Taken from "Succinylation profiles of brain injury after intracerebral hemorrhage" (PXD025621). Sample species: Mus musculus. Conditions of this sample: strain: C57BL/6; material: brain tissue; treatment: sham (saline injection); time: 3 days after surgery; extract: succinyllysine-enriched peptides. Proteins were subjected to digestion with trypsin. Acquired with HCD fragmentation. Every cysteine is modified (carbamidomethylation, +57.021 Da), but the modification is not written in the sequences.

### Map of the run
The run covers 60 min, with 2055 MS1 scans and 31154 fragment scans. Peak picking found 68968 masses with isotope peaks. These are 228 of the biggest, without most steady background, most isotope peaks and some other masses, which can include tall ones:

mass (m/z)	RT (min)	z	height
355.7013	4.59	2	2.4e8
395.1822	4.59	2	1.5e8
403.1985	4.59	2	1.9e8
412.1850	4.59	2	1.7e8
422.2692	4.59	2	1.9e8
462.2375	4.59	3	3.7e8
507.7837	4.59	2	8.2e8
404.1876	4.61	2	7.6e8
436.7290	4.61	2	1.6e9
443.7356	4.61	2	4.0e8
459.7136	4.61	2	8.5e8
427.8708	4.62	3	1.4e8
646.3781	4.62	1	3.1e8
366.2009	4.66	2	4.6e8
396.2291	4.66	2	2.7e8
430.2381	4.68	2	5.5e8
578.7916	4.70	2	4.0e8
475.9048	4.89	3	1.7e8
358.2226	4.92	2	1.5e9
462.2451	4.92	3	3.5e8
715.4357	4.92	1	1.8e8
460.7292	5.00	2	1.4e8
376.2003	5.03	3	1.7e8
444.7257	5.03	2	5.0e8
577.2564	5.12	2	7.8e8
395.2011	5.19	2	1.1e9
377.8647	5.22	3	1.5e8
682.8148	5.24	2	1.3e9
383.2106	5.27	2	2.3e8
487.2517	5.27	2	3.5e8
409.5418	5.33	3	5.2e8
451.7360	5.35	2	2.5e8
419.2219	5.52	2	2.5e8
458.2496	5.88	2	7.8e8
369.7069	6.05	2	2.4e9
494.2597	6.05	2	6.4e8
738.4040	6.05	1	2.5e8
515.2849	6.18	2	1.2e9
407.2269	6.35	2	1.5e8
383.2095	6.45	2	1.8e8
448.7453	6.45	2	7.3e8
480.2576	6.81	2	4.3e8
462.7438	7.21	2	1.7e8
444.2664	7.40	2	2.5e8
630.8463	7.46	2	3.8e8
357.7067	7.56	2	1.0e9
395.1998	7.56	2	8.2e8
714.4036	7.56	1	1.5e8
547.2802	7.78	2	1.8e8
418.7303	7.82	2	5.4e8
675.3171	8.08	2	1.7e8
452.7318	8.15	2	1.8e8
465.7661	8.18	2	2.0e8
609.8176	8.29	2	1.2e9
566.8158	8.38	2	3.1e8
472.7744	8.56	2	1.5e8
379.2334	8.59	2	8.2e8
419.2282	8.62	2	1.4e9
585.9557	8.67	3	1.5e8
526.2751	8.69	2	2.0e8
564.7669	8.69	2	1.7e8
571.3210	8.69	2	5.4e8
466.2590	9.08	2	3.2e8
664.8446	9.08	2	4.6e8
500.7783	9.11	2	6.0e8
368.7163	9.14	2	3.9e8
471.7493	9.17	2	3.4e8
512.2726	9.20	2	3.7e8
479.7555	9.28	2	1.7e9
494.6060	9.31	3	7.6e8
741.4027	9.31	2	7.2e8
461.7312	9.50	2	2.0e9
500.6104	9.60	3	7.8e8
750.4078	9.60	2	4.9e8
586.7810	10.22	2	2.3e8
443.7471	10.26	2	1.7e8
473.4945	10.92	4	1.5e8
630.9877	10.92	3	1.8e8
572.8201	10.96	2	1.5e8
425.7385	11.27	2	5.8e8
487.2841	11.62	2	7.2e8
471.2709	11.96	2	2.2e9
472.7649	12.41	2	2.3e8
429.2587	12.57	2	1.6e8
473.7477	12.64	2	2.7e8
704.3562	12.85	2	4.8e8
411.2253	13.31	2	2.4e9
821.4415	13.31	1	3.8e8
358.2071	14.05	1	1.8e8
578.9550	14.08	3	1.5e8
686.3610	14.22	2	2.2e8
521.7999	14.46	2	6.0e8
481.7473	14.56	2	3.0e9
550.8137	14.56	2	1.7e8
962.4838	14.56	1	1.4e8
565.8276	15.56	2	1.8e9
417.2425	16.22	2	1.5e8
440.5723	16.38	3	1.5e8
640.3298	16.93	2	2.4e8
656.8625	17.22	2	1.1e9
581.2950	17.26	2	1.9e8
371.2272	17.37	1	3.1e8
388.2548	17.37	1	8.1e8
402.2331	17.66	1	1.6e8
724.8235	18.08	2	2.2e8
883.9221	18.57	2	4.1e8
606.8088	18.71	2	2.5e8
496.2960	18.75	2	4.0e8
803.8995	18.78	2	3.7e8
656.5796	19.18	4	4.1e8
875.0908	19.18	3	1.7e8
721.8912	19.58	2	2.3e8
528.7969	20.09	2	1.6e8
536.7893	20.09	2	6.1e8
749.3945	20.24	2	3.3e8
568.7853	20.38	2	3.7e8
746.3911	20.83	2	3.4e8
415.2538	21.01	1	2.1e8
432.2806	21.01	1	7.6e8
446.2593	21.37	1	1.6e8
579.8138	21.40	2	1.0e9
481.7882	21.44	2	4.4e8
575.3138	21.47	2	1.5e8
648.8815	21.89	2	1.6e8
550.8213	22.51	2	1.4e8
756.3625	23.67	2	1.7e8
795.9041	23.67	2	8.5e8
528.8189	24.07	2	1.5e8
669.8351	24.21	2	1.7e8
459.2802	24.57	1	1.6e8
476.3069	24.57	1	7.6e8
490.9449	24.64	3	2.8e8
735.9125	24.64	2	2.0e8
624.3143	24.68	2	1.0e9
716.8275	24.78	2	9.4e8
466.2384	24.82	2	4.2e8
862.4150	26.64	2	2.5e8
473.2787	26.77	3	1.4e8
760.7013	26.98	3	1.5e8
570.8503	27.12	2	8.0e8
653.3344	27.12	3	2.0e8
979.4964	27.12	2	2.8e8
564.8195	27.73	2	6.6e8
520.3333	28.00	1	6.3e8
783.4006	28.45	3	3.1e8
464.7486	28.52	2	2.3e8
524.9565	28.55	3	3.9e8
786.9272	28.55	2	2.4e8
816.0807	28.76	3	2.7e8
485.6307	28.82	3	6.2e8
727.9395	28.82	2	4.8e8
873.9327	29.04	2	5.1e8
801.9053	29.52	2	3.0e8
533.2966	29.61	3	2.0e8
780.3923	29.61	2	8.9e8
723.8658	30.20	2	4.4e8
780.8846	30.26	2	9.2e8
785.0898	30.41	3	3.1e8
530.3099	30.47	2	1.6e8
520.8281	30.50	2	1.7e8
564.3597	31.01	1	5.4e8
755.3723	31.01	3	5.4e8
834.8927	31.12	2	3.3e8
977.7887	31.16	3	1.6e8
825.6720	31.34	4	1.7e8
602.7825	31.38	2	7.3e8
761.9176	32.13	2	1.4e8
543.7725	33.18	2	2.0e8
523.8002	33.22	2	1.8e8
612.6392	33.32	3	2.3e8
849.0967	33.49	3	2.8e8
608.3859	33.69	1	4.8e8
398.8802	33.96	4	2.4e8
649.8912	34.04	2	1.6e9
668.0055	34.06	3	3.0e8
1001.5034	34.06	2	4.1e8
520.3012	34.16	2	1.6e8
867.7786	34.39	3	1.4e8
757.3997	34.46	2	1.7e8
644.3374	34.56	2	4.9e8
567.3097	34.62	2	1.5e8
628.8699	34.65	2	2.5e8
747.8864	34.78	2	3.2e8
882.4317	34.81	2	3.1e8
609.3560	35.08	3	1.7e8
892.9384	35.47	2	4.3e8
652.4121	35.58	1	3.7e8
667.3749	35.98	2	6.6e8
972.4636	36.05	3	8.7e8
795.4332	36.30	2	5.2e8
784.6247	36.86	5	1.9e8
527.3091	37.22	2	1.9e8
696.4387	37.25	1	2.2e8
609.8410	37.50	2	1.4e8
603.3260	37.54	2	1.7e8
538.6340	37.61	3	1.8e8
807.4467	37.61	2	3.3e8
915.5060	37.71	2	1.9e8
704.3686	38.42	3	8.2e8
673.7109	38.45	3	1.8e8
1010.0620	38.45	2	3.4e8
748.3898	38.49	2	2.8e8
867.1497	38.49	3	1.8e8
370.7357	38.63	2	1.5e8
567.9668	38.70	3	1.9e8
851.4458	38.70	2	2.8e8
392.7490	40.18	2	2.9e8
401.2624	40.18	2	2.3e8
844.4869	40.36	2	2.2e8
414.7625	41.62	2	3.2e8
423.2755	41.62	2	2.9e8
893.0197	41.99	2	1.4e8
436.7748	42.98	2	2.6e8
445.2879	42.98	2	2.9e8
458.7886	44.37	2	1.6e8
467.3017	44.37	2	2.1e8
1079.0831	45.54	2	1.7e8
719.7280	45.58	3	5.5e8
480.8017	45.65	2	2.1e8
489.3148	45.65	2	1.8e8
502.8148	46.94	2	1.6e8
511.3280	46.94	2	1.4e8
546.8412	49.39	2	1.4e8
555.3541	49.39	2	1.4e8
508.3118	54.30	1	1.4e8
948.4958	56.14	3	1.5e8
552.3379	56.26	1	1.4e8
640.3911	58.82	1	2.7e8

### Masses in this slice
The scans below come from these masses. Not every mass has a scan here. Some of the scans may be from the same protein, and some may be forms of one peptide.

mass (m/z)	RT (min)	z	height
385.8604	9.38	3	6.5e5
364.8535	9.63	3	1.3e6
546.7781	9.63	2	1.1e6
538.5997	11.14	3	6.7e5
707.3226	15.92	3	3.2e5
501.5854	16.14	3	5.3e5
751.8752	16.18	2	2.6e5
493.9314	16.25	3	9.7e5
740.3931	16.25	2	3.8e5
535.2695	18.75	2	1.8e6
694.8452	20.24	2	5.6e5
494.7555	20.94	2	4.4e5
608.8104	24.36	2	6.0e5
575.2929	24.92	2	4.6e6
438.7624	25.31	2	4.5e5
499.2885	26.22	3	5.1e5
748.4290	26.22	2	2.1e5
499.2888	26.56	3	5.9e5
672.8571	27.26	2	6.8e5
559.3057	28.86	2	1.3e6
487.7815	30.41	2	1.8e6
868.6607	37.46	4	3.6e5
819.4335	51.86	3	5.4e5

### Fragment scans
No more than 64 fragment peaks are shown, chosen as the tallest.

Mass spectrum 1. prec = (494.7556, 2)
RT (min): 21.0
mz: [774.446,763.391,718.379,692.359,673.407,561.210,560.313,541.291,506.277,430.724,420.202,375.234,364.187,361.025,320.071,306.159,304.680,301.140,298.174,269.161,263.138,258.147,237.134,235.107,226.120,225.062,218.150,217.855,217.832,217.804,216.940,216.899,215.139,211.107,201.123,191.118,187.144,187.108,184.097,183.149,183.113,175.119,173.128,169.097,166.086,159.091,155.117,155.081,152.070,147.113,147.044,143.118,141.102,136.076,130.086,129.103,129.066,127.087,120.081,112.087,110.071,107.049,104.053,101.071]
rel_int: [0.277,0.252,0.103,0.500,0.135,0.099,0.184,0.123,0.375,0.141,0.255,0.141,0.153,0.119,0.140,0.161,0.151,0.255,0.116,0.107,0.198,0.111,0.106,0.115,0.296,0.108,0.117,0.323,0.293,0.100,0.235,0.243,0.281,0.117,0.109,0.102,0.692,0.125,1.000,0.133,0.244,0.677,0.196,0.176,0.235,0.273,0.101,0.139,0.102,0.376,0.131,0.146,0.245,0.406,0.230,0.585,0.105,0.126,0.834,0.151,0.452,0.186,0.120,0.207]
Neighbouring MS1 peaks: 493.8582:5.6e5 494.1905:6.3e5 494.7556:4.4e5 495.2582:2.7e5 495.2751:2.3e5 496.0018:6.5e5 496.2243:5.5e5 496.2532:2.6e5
Peaks accounted for: 175.119 [y1]; 375.234 [y3]; 506.277 [y4]; 692.359 [y5]; 763.391 [y6]; 430.724 [y7++]; 129.066 [b2]; 226.120 [b3]; 101.071 [a2]; 104.053 [Imm-M]; 112.087 [Imm-R-NH3]; 159.091 [Imm-W]
Possible identities:
1. AGPAWMVTR (confident)
Protein: Microtubule-associated protein 6 (Map6, Q7TSJ2)

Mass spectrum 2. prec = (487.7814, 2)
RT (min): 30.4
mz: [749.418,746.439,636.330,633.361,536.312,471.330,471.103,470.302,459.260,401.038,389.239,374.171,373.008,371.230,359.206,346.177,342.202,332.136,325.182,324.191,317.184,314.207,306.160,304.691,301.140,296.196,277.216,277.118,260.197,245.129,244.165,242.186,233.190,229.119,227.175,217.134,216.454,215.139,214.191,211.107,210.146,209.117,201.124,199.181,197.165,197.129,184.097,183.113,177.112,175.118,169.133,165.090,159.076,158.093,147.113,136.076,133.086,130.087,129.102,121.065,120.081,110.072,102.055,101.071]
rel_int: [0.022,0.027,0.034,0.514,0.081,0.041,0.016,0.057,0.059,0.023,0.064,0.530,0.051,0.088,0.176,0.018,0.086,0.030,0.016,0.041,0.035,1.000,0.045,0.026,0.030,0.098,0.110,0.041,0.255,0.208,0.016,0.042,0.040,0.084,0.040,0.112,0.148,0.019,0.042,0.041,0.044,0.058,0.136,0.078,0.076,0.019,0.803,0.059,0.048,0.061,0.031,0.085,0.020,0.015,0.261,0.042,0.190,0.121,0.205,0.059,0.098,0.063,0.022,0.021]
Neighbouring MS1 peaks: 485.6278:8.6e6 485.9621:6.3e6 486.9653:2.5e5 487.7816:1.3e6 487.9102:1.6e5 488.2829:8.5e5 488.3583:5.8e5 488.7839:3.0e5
Peaks accounted for: 147.113 [y1]; 260.197 [y2]; 389.239 [y3]; 536.312 [y4]; 633.361 [y5]; 317.184 [y5++]; 746.439 [y6]; 342.202 [b2]; 129.102 [y1-H2O]; 130.087 [y1-NH3]; 242.186 [y2-H2O]; 371.230 [y3-H2O]; 324.191 [b2-H2O]; 201.124 [a1]; 314.207 [a2]; 217.134 [int PF-CO]; 245.129 [int PF]; 277.118 [int FE]; 374.171 [int PFE]; 102.055 [Imm-E]; 120.081 [Imm-F]
Possible identities:
1. K[Succinyl]LPFEIK (confident)
Protein: Aspartate--tRNA ligase, mitochondrial (Dars2, Q8BIP0)

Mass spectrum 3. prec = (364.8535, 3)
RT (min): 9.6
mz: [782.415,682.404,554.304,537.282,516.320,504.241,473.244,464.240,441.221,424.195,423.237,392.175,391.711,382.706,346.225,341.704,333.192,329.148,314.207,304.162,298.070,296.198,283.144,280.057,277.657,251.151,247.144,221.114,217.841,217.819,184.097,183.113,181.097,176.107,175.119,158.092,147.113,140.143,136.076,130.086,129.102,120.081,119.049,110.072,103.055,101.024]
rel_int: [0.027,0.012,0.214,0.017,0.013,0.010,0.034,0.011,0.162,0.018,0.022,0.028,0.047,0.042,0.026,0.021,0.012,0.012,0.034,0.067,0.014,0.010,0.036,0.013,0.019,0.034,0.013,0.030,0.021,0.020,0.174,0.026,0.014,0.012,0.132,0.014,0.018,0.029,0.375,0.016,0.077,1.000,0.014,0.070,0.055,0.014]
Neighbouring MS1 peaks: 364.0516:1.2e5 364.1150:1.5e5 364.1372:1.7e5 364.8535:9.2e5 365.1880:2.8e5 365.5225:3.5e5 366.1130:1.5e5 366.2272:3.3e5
Peaks accounted for: 175.119 [y1]; 304.162 [y2]; 441.221 [y3]; 221.114 [y3++]; 554.304 [y4]; 277.657 [y4++]; 782.415 [y5]; 391.711 [y5++]; 473.244 [y6++]; 158.092 [y1-NH3]; 424.195 [y3-NH3]; 537.282 [y4-NH3]; 382.706 [y5-H2O++]; 464.240 [y6-H2O++]; 283.144 [a2]; 251.151 [int LH]; 110.072 [Imm-H]; 120.081 [Imm-F]; 136.076 [Imm-Y]
Possible identities:
1. FYK[Succinyl]LHER (confident)
Protein: Coronin-1A (Coro1a, O89053) (or a close relative)

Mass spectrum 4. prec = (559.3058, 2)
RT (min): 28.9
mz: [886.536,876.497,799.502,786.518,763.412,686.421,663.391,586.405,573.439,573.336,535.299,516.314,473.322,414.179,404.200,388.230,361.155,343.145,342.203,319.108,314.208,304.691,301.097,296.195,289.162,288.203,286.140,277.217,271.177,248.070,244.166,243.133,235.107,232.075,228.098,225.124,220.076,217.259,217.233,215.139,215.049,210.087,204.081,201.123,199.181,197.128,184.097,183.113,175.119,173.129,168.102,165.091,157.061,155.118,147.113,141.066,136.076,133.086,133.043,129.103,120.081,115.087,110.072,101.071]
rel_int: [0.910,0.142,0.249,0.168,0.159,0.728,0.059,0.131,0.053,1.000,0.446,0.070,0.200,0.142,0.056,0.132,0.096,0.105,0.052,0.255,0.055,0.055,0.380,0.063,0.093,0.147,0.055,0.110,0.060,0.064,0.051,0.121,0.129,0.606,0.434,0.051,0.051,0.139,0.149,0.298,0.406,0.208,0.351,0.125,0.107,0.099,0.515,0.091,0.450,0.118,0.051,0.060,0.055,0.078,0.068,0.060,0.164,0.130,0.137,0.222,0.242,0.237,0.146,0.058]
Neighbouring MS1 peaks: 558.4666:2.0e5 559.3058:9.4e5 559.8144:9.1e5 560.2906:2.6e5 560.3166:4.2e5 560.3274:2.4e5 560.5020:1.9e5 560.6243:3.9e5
Peaks accounted for: 175.119 [y1]; 288.203 [y2]; 516.314 [y3]; 573.336 [y4]; 686.421 [y5]; 799.502 [y6]; 886.536 [y7]; 232.075 [b2]; 319.108 [b3]; 271.177 [y2-NH3]; 301.097 [b3-H2O]; 414.179 [b4-H2O]; 204.081 [a2]; 173.129 [int SL-CO]; 183.113 [int SL-H2O]; 201.123 [int SL]; 220.076 [int CS-CO]; 248.070 [int CS]; 286.140 [int GK[Succinyl]]; 296.195 [int SLL-H2O]; 314.208 [int SLL]; 342.203 [int K[Succinyl]L]; 343.145 [int CSL-H2O]; 361.155 [int CSL]; 133.043 [Imm-C(cam)]
Possible identities:
1. ACSLLGK[Succinyl]LR (confident)
Protein: Aspartate--tRNA ligase, mitochondrial (Dars2, Q8BIP0)

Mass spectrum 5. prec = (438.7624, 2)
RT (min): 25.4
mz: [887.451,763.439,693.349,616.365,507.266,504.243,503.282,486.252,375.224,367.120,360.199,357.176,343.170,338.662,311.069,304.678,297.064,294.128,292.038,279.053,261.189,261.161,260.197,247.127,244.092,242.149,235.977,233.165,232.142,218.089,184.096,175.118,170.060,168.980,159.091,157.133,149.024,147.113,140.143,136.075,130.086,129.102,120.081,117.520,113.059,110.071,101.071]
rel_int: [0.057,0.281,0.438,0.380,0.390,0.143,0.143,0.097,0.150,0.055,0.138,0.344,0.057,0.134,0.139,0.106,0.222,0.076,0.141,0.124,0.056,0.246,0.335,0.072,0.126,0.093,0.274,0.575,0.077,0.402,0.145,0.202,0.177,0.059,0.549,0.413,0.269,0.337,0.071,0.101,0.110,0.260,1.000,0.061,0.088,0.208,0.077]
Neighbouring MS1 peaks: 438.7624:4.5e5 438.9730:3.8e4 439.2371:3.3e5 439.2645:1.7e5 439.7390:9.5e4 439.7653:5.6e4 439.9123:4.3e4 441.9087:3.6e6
Peaks accounted for: 147.113 [y1]; 260.197 [y2]; 375.224 [y3]; 503.282 [y4]; 616.365 [y5]; 763.439 [y6]; 261.161 [b2]; 129.102 [y1-H2O]; 130.086 [y1-NH3]; 486.252 [y4-NH3]; 233.165 [a2]; 357.176 [int LQD]; 504.243 [int FLQD]; 101.071 [Imm-Q]; 120.081 [Imm-F]
Possible identities:
1. IFLQDIK (confident)
Protein: Ferritin heavy chain (Fth1, P09528)

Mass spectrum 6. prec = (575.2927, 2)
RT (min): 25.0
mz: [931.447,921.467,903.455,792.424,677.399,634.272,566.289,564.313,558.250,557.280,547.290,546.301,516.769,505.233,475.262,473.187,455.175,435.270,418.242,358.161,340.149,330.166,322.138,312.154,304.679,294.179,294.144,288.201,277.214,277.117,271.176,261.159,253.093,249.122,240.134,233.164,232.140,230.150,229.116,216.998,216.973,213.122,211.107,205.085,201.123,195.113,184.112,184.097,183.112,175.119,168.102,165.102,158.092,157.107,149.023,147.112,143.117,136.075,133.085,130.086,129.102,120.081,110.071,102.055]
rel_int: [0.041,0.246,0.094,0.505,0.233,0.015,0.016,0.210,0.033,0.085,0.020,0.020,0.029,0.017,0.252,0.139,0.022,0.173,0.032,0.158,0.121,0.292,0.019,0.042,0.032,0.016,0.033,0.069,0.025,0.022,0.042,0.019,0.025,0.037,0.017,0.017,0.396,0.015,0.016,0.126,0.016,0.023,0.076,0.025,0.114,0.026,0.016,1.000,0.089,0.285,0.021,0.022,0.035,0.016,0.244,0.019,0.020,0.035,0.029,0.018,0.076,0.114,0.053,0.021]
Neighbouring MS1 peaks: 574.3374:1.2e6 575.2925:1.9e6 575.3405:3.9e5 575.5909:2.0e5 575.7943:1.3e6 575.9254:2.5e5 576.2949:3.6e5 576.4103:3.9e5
Peaks accounted for: 175.119 [y1]; 288.201 [y2]; 435.270 [y3]; 564.313 [y4]; 677.399 [y5]; 792.424 [y6]; 921.467 [y7]; 358.161 [b2]; 473.187 [b3]; 157.107 [y1-H2O]; 158.092 [y1-NH3]; 271.176 [y2-NH3]; 418.242 [y3-NH3]; 546.301 [y4-H2O]; 547.290 [y4-NH3]; 903.455 [y7-H2O]; 340.149 [b2-H2O]; 455.175 [b3-H2O]; 201.123 [a1]; 330.166 [a2]; 566.289 [precursor-H2O++]; 229.116 [int DI]; 233.164 [int FI-CO]; 249.122 [int EF-CO]; 261.159 [int FI]; 277.117 [int EF]; 102.055 [Imm-E]; 120.081 [Imm-F]
Possible identities:
1. K[Succinyl]EDIEFIR (confident)
Protein: Aspartate--tRNA ligase, mitochondrial (Dars2, Q8BIP0)

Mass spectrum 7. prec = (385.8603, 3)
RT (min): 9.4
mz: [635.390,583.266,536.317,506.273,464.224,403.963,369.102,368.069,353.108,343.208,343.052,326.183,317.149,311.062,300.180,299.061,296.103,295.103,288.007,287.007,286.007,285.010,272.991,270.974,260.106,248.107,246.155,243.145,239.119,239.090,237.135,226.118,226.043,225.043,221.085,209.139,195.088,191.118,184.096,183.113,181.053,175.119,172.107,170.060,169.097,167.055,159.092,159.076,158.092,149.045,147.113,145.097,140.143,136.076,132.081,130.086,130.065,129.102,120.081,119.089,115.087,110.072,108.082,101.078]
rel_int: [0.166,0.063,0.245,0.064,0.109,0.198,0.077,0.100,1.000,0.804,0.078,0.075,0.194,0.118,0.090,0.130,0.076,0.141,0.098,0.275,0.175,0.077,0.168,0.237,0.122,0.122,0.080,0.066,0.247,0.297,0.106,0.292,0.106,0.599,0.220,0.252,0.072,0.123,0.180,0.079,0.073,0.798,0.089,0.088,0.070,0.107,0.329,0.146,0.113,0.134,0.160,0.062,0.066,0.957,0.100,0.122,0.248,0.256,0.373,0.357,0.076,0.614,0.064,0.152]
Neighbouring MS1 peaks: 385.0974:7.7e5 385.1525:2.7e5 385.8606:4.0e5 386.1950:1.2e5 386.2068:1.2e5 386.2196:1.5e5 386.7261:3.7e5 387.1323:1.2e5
Peaks accounted for: 175.119 [y1]; 246.155 [y2]; 343.208 [y3]; 172.107 [y3++]; 506.273 [y4]; 464.224 [b4]; 158.092 [y1-NH3]; 326.183 [y3-NH3]; 110.072 [Imm-H]; 136.076 [Imm-Y]; 159.092 [Imm-W]
Possible identities:
1. THPQWYPAR (likely)
Protein: Very-long-chain enoyl-CoA reductase (Tecr, Q9CY27), if the peptide is right

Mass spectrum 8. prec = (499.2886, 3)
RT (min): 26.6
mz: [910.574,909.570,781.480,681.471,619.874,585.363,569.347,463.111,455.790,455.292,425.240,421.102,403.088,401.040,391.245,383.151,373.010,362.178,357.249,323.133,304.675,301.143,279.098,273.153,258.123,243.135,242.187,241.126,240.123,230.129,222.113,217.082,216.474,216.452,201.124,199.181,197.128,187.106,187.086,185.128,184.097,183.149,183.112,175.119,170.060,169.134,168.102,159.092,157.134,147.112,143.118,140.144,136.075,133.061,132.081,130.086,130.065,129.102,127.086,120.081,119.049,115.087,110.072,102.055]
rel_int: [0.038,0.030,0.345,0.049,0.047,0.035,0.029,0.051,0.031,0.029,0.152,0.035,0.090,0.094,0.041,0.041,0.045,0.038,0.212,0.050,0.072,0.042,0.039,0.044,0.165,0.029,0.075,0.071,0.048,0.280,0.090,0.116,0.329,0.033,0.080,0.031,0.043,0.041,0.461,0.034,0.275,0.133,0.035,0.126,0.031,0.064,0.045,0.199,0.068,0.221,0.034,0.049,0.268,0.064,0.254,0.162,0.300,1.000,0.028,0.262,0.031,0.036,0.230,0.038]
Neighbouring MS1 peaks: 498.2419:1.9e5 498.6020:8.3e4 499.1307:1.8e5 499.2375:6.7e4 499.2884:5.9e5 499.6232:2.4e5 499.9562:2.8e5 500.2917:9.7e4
Peaks accounted for: 147.112 [y1]; 357.249 [y3]; 585.363 [y4]; 781.480 [y6]; 391.245 [y6++]; 909.570 [y7]; 455.292 [y7++]; 569.347 [y9++]; 619.874 [y10++]; 258.123 [b2]; 129.102 [y1-H2O]; 130.086 [y1-NH3]; 242.187 [y2-H2O]; 230.129 [a2]; 425.240 [int PVK[Succinyl]]; 159.092 [Imm-W]; 455.790 [y7++ isotope]
Possible identities:
1. AWTDIKPVK[Succinyl]PIK (confident)
Protein: Microtubule-associated protein 6 (Map6, Q7TSJ2)

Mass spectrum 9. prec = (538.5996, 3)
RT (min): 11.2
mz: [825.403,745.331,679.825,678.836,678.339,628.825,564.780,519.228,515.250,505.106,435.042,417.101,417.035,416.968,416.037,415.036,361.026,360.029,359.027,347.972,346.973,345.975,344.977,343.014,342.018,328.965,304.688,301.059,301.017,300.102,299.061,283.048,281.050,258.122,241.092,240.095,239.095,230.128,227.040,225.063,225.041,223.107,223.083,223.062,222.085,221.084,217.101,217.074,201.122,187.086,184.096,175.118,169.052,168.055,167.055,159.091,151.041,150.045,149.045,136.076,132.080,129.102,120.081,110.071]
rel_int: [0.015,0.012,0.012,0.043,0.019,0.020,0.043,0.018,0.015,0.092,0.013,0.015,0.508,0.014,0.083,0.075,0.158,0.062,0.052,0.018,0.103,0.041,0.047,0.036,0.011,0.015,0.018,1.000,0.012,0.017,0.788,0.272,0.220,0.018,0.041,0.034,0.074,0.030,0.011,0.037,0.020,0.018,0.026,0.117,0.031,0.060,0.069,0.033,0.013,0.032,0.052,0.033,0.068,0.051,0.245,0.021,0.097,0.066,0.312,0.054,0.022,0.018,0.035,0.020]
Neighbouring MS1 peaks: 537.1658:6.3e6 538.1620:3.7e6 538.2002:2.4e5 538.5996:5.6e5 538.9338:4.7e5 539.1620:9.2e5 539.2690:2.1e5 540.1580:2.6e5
Peaks accounted for: 175.118 [y1]; 519.228 [y4]; 745.331 [y6]; 515.250 [y8++]; 564.780 [y9++]; 678.836 [y10++]; 258.122 [b2]; 230.128 [a2]; 159.091 [Imm-W]
Possible identities:
1. AWK[Succinyl]VQRPEPSCR (possible)
Protein: Microtubule-associated protein 6 (Map6, Q7TSJ2), if the peptide is right

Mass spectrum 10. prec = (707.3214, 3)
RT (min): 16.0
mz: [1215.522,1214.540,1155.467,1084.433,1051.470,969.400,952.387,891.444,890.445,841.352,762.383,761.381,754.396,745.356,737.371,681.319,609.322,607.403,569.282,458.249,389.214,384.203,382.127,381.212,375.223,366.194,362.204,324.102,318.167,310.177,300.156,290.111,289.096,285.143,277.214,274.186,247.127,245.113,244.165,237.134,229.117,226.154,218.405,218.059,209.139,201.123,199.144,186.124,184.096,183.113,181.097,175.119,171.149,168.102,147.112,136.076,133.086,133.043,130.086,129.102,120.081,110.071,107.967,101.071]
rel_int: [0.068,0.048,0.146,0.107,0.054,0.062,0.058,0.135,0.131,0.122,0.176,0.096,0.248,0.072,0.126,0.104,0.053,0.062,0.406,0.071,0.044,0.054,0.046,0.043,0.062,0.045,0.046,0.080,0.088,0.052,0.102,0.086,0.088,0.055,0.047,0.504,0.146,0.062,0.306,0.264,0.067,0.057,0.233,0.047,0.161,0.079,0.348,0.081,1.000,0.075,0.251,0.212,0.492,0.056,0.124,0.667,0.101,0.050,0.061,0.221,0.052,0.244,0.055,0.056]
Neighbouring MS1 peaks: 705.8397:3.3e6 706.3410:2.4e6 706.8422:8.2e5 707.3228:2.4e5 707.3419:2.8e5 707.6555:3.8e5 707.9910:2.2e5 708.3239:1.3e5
Peaks accounted for: 175.119 [y1]; 274.186 [y2]; 389.214 [y3]; 681.319 [y5]; 841.352 [y6]; 969.400 [y7]; 1084.433 [y8]; 1155.467 [y9]; 237.134 [b2]; 384.203 [b3]; 569.282 [b5]; 285.143 [b5++]; 737.371 [b7]; 952.387 [y7-NH3]; 366.194 [b3-H2O]; 209.139 [a2]; 101.071 [Imm-Q]; 110.071 [Imm-H]; 120.081 [Imm-F]; 133.043 [Imm-C(cam)]; 136.076 [Imm-Y]
Possible identities:
1. HVFGQPAK[Succinyl]ADQCYEDVR (confident)
Protein: Coronin-1A (Coro1a, O89053)

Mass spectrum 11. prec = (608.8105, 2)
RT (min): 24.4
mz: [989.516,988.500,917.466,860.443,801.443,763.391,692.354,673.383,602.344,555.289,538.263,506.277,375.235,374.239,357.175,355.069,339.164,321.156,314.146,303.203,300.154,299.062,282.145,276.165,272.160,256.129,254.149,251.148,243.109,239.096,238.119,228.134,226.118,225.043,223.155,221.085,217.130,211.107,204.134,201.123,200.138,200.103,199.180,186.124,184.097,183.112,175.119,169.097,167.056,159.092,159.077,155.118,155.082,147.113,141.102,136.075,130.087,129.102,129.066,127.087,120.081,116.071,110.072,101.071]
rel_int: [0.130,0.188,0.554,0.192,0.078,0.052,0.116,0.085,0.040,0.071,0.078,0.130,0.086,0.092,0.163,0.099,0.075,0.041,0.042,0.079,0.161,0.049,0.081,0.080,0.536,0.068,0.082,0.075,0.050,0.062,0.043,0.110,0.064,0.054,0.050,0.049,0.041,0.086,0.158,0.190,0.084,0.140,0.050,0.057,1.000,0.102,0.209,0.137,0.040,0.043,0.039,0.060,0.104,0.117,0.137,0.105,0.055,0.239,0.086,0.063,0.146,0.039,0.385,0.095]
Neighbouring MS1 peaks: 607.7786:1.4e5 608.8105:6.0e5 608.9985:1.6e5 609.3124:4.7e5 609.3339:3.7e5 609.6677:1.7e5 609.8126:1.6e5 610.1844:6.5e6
Compared with scan 1, the neutral mass is about 228.11 Da heavier. The peaks in common include that scan's y1, y3, y4, y5 and y6. Moved by the same mass: scan 1's b2 to 357.175 (b3 here).
Peaks accounted for: 175.119 [y1]; 276.165 [y2]; 375.235 [y3]; 506.277 [y4]; 692.354 [y5]; 763.391 [y6]; 860.443 [y7]; 917.466 [y8]; 988.500 [y9]; 300.154 [b2]; 357.175 [b3]; 282.145 [b2-H2O]; 339.164 [b3-H2O]; 201.123 [a1]; 272.160 [a2]; 226.118 [int AGP]; 159.092 [Imm-W]
Possible identities:
1. K[Succinyl]AGPAWMVTR (confident)
Protein: Microtubule-associated protein 6 (Map6, Q7TSJ2)

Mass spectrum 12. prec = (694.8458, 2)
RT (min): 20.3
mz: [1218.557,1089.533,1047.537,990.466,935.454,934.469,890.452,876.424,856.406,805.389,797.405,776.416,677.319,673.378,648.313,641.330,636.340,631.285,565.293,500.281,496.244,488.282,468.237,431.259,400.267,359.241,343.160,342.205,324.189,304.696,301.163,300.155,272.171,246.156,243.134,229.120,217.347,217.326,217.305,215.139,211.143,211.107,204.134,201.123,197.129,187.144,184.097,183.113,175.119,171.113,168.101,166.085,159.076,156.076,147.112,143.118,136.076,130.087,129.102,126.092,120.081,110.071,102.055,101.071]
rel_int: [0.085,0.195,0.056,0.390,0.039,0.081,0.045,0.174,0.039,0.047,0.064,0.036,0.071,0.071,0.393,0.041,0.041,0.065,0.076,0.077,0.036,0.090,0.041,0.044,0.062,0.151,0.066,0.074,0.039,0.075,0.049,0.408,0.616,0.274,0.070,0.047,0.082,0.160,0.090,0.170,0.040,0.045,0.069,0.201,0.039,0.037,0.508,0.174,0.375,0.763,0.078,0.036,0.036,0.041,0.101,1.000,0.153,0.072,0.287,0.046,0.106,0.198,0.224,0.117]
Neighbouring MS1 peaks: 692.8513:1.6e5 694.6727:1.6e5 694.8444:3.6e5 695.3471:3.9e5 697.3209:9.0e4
Peaks accounted for: 175.119 [y1]; 246.156 [y2]; 359.241 [y3]; 488.282 [y4]; 648.313 [y5]; 876.424 [y6]; 990.466 [y7]; 1089.533 [y8]; 171.113 [b2]; 300.155 [b3]; 631.285 [y5-NH3]; 496.244 [b5-NH3]; 143.118 [a2]; 201.123 [int EV-CO]; 211.107 [int EV-H2O]; 215.139 [int LE-CO]; 229.120 [int EV]; 243.134 [int LE]; 324.189 [int LEV-H2O]; 342.205 [int LEV]; 343.160 [int NK[Succinyl]]; 102.055 [Imm-E]
Possible identities:
1. GLEVNK[Succinyl]CEIAR (confident)
Protein: Coronin-1A (Coro1a, O89053)

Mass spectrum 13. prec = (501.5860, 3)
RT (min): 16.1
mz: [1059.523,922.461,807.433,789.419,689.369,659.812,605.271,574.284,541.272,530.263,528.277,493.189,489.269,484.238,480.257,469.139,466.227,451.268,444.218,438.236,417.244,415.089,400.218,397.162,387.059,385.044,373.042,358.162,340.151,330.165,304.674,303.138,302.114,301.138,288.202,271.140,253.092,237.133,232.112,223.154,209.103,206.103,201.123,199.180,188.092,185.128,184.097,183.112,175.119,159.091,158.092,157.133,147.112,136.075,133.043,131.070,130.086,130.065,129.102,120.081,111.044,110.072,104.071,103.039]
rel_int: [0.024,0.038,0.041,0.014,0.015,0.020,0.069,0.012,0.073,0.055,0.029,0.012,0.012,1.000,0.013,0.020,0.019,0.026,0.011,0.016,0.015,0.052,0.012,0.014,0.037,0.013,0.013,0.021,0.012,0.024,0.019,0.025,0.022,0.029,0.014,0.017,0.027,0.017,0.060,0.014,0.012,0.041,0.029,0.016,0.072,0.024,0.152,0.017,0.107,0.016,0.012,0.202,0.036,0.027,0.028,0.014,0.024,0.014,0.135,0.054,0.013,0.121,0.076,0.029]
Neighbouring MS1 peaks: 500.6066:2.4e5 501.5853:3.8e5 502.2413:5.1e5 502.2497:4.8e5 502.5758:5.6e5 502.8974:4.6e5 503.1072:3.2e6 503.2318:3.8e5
Peaks accounted for: 175.119 [y1]; 288.202 [y2]; 451.268 [y3]; 807.433 [y6]; 922.461 [y7]; 1059.523 [y8]; 530.263 [y8++]; 659.812 [y10++]; 185.128 [b2]; 158.092 [y1-NH3]; 157.133 [a2]; 397.162 [int CVH]; 110.072 [Imm-H]; 133.043 [Imm-C(cam)]; 136.075 [Imm-Y]
Possible identities:
1. AICVHDGAK[Succinyl]YLR (probable)
Protein: Aspartate--tRNA ligase, mitochondrial (Dars2, Q8BIP0)

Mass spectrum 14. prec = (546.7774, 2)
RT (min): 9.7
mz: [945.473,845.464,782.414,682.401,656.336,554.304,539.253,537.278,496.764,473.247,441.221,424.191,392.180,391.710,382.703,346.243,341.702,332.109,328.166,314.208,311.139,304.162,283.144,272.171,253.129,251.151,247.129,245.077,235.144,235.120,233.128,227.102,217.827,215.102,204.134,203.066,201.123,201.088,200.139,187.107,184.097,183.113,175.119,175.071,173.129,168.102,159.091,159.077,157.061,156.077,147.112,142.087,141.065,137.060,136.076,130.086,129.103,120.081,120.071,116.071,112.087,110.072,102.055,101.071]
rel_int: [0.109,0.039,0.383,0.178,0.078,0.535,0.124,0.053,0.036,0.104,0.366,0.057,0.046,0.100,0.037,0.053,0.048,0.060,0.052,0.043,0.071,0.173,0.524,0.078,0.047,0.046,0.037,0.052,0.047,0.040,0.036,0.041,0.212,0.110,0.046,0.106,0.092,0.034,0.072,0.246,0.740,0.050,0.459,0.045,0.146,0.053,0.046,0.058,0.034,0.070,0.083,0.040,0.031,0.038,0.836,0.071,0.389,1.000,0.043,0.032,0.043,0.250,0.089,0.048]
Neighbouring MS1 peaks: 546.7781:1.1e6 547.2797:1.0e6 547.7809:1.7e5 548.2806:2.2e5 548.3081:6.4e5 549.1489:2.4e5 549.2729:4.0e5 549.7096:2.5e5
The same neutral mass as scan 3, at another charge and at about the same time. Shared peaks include that scan's y1, y2, y3, y4, y5, y5++ and y6++.
Peaks accounted for: 175.119 [y1]; 304.162 [y2]; 441.221 [y3]; 554.304 [y4]; 782.414 [y5]; 391.710 [y5++]; 945.473 [y6]; 473.247 [y6++]; 311.139 [b2]; 539.253 [b3]; 424.191 [y3-NH3]; 537.278 [y4-NH3]; 382.703 [y5-H2O++]; 283.144 [a2]; 251.151 [int LH]; 392.180 [int YK[Succinyl]]; 102.055 [Imm-E]; 110.072 [Imm-H]; 112.087 [Imm-R-NH3]; 120.081 [Imm-F]; 136.076 [Imm-Y]
Possible identities:
1. FYK[Succinyl]LHER (confident)
Protein: Coronin-1A (Coro1a, O89053) (or a close relative)

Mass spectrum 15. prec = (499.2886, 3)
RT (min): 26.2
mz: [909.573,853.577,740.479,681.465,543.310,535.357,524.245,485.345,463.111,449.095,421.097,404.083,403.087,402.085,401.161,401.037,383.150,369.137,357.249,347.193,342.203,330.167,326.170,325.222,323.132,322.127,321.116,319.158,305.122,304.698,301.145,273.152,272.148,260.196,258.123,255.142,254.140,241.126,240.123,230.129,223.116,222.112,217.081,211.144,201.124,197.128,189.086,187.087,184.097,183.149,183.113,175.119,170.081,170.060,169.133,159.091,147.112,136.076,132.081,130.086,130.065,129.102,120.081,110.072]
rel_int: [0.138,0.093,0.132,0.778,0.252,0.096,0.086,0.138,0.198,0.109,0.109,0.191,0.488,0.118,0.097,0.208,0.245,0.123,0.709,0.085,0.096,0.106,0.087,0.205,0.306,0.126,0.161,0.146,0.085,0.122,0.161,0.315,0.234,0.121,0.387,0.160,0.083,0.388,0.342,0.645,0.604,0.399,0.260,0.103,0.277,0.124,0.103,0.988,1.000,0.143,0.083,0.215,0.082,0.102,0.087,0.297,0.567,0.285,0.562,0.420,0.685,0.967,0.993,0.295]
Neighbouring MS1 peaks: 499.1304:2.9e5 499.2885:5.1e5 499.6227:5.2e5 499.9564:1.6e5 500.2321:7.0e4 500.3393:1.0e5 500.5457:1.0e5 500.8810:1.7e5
Same precursor as scan 8 and at about the same time. A modification may sit on another residue here, which would move the fragments between the two sites. The peaks in common include that scan's b2, y1, y3 and y7.
Peaks accounted for: 147.112 [y1]; 260.196 [y2]; 357.249 [y3]; 485.345 [y4]; 681.465 [y6]; 909.573 [y7]; 258.123 [b2]; 129.102 [y1-H2O]; 130.086 [y1-NH3]; 230.129 [a2]; 325.222 [int PVK]; 330.167 [int TDI]; 535.357 [int PVKPI]; 159.091 [Imm-W]
Possible identities:
1. AWTDIK[Succinyl]PVKPIK (confident)
Protein: Microtubule-associated protein 6 (Map6, Q7TSJ2)

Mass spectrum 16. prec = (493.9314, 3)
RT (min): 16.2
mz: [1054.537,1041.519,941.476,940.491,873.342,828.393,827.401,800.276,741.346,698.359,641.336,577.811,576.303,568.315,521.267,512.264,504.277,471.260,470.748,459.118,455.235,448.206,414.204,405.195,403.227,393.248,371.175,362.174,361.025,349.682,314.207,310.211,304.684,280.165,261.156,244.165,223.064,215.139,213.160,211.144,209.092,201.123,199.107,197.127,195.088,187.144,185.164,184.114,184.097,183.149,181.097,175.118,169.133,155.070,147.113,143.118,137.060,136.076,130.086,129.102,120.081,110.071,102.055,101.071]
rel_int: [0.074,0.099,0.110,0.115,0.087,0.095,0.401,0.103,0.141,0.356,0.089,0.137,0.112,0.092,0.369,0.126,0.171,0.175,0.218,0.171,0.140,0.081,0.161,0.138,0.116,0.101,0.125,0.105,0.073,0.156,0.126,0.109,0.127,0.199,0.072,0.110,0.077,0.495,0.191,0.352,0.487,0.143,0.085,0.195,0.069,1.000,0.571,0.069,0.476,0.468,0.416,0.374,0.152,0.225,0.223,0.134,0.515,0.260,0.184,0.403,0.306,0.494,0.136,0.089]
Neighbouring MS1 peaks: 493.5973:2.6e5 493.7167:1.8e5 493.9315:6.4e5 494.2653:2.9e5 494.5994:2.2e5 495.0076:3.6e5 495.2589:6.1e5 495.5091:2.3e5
Peaks accounted for: 175.118 [y1]; 403.227 [y2]; 504.277 [y3]; 641.336 [y4]; 698.359 [y5]; 349.682 [y5++]; 827.401 [y6]; 414.204 [y6++]; 940.491 [y7]; 470.748 [y7++]; 1041.519 [y8]; 521.267 [y8++]; 577.811 [y9++]; 405.195 [y6-H2O++]; 512.264 [y8-H2O++]; 209.092 [b2-H2O]; 102.055 [a1]; 199.107 [a2]; 310.211 [int PVI]; 314.207 [int VIT]; 110.071 [Imm-H]
Possible identities:
1. EPVITLEGHTK[Succinyl]R (confident)
Protein: Coronin-1A (Coro1a, O89053)

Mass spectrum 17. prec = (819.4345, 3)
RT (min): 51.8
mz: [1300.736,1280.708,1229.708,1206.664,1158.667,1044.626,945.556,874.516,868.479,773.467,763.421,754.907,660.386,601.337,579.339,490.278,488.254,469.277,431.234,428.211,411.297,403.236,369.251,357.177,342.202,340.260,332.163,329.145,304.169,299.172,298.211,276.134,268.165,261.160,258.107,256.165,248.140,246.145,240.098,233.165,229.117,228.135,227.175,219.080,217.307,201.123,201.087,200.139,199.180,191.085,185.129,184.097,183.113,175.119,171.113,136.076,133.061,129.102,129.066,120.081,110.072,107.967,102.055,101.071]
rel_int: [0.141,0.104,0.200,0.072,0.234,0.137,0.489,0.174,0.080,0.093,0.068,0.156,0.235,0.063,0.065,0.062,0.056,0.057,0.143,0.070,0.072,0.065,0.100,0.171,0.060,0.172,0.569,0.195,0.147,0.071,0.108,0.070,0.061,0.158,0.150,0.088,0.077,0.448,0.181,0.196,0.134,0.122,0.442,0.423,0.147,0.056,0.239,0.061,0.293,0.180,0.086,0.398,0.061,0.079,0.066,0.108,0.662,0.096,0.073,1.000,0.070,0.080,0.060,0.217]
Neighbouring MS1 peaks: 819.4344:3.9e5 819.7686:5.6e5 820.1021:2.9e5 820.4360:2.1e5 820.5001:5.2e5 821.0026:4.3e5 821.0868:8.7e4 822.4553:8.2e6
Peaks accounted for: 175.119 [y1]; 240.098 [b2-NH3]; 101.071 [a1]; 102.055 [Imm-E]
Possible identities:
1. QQLEM[Oxidation]PLVLDLDLTQQMRLR (unlikely)
2. QQLEMPLVLDLDLTQQM[Oxidation]RLR (unlikely)
3. TIDNFGASGGNLHQKNLCLRLK (unlikely)
Protein: Olfactory marker protein (Omp, Q3UZQ4), if the peptide is right

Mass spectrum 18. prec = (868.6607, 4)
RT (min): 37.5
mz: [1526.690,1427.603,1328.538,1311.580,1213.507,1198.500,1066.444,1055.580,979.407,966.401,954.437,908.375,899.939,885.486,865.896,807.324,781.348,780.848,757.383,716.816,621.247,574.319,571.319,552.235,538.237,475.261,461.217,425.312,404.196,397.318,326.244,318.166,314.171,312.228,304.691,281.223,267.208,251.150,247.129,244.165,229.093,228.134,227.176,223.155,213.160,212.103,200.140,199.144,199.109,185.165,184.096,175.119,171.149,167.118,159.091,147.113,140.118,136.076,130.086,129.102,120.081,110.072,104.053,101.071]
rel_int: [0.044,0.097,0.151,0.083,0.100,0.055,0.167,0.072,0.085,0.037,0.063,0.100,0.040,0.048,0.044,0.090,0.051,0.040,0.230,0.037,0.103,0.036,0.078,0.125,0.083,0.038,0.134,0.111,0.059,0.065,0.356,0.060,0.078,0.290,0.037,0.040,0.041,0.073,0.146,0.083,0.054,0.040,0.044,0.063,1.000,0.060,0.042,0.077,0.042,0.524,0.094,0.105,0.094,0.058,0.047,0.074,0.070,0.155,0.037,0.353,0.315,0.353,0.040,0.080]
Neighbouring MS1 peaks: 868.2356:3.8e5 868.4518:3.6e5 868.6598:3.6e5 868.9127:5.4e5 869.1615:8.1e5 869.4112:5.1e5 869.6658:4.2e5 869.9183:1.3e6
Peaks accounted for: none made
Possible identities: no reliable match

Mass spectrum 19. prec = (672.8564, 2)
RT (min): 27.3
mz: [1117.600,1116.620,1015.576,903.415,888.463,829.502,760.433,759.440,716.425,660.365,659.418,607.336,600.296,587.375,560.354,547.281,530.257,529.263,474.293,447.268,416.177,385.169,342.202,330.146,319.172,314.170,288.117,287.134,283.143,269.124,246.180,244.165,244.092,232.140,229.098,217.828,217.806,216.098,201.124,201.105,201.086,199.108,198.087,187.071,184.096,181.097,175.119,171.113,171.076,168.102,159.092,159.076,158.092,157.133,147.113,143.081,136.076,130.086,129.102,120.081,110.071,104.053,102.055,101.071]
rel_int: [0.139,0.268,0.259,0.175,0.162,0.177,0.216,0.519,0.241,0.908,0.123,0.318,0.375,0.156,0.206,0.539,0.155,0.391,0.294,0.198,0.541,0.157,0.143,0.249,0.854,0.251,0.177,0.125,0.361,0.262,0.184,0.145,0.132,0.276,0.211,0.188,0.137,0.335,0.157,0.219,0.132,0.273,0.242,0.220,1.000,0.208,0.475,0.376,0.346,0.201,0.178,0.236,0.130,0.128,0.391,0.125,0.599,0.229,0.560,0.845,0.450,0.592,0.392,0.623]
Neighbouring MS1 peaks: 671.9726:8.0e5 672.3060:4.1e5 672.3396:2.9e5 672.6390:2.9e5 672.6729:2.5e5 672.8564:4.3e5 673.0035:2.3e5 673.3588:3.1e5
Peaks accounted for: 147.113 [y1]; 246.180 [y2]; 474.293 [y3]; 587.375 [y4]; 716.425 [y5]; 829.502 [y6]; 1015.576 [y8]; 1116.620 [y9]; 607.336 [y10++]; 229.098 [b2]; 330.146 [b3]; 129.102 [y1-H2O]; 130.086 [y1-NH3]; 201.105 [a2]; 102.055 [Imm-E]; 104.053 [Imm-M]
Possible identities:
1. MPTGEIEIK[Succinyl]VK (confident)
Protein: Aspartate--tRNA ligase, mitochondrial (Dars2, Q8BIP0)

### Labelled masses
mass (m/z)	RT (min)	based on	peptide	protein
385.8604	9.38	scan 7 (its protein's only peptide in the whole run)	THPQWYPAR (uncertain)	Tecr, if the peptide is right (rests on one peptide)
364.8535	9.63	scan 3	FYK[Succinyl]LHER	Coro1a (or a close relative)
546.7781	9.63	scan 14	FYK[Succinyl]LHER	Coro1a (or a close relative)
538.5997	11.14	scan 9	AWK[Succinyl]VQRPEPSCR (only a guess)	Map6, if the peptide is right
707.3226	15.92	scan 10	HVFGQPAK[Succinyl]ADQCYEDVR	Coro1a
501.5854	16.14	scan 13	AICVHDGAK[Succinyl]YLR	Dars2
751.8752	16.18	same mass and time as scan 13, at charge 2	AICVHDGAK[Succinyl]YLR	Dars2
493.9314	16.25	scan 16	EPVITLEGHTK[Succinyl]R	Coro1a
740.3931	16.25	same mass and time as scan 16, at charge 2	EPVITLEGHTK[Succinyl]R	Coro1a
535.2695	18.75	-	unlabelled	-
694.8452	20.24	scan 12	GLEVNK[Succinyl]CEIAR	Coro1a
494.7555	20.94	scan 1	AGPAWMVTR	Map6
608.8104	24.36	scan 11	K[Succinyl]AGPAWMVTR	Map6
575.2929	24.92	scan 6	K[Succinyl]EDIEFIR	Dars2
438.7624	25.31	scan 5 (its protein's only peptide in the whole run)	IFLQDIK	Fth1 (rests on one peptide)
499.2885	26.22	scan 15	AWTDIK[Succinyl]PVKPIK	Map6
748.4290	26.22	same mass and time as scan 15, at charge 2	AWTDIK[Succinyl]PVKPIK	Map6
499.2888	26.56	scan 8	AWTDIKPVK[Succinyl]PIK	Map6
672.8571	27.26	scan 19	MPTGEIEIK[Succinyl]VK	Dars2
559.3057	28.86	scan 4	ACSLLGK[Succinyl]LR	Dars2
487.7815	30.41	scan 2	K[Succinyl]LPFEIK	Dars2
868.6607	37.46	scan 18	unlabelled	-
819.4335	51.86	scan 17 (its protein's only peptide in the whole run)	QQLEM[Oxidation]PLVLDLDLTQQMRLR (only a guess)	Omp, if the peptide is right (rests on one peptide)

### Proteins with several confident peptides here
- Scans 1, 8, 11 and 15: 3 peptides of Microtubule-associated protein 6 (Map6, Q7TSJ2). These scans cover residues 238-247 and 436-447 of its 906 residues. Scan 9 may belong here too.
- Scans 2, 4, 6, 13 and 19: 5 peptides of Aspartate--tRNA ligase, mitochondrial (Dars2, Q8BIP0). These scans cover residues 133-143, 153-159, 368-387 and 447-455 of its 653 residues.
- Scans 3, 10, 12, 14 and 16: 4 peptides of Coronin-1A (Coro1a, O89053). These scans cover residues 13-29, 122-133 and 326-343 of its 461 residues. 1 of the peptides could also come from a close relative.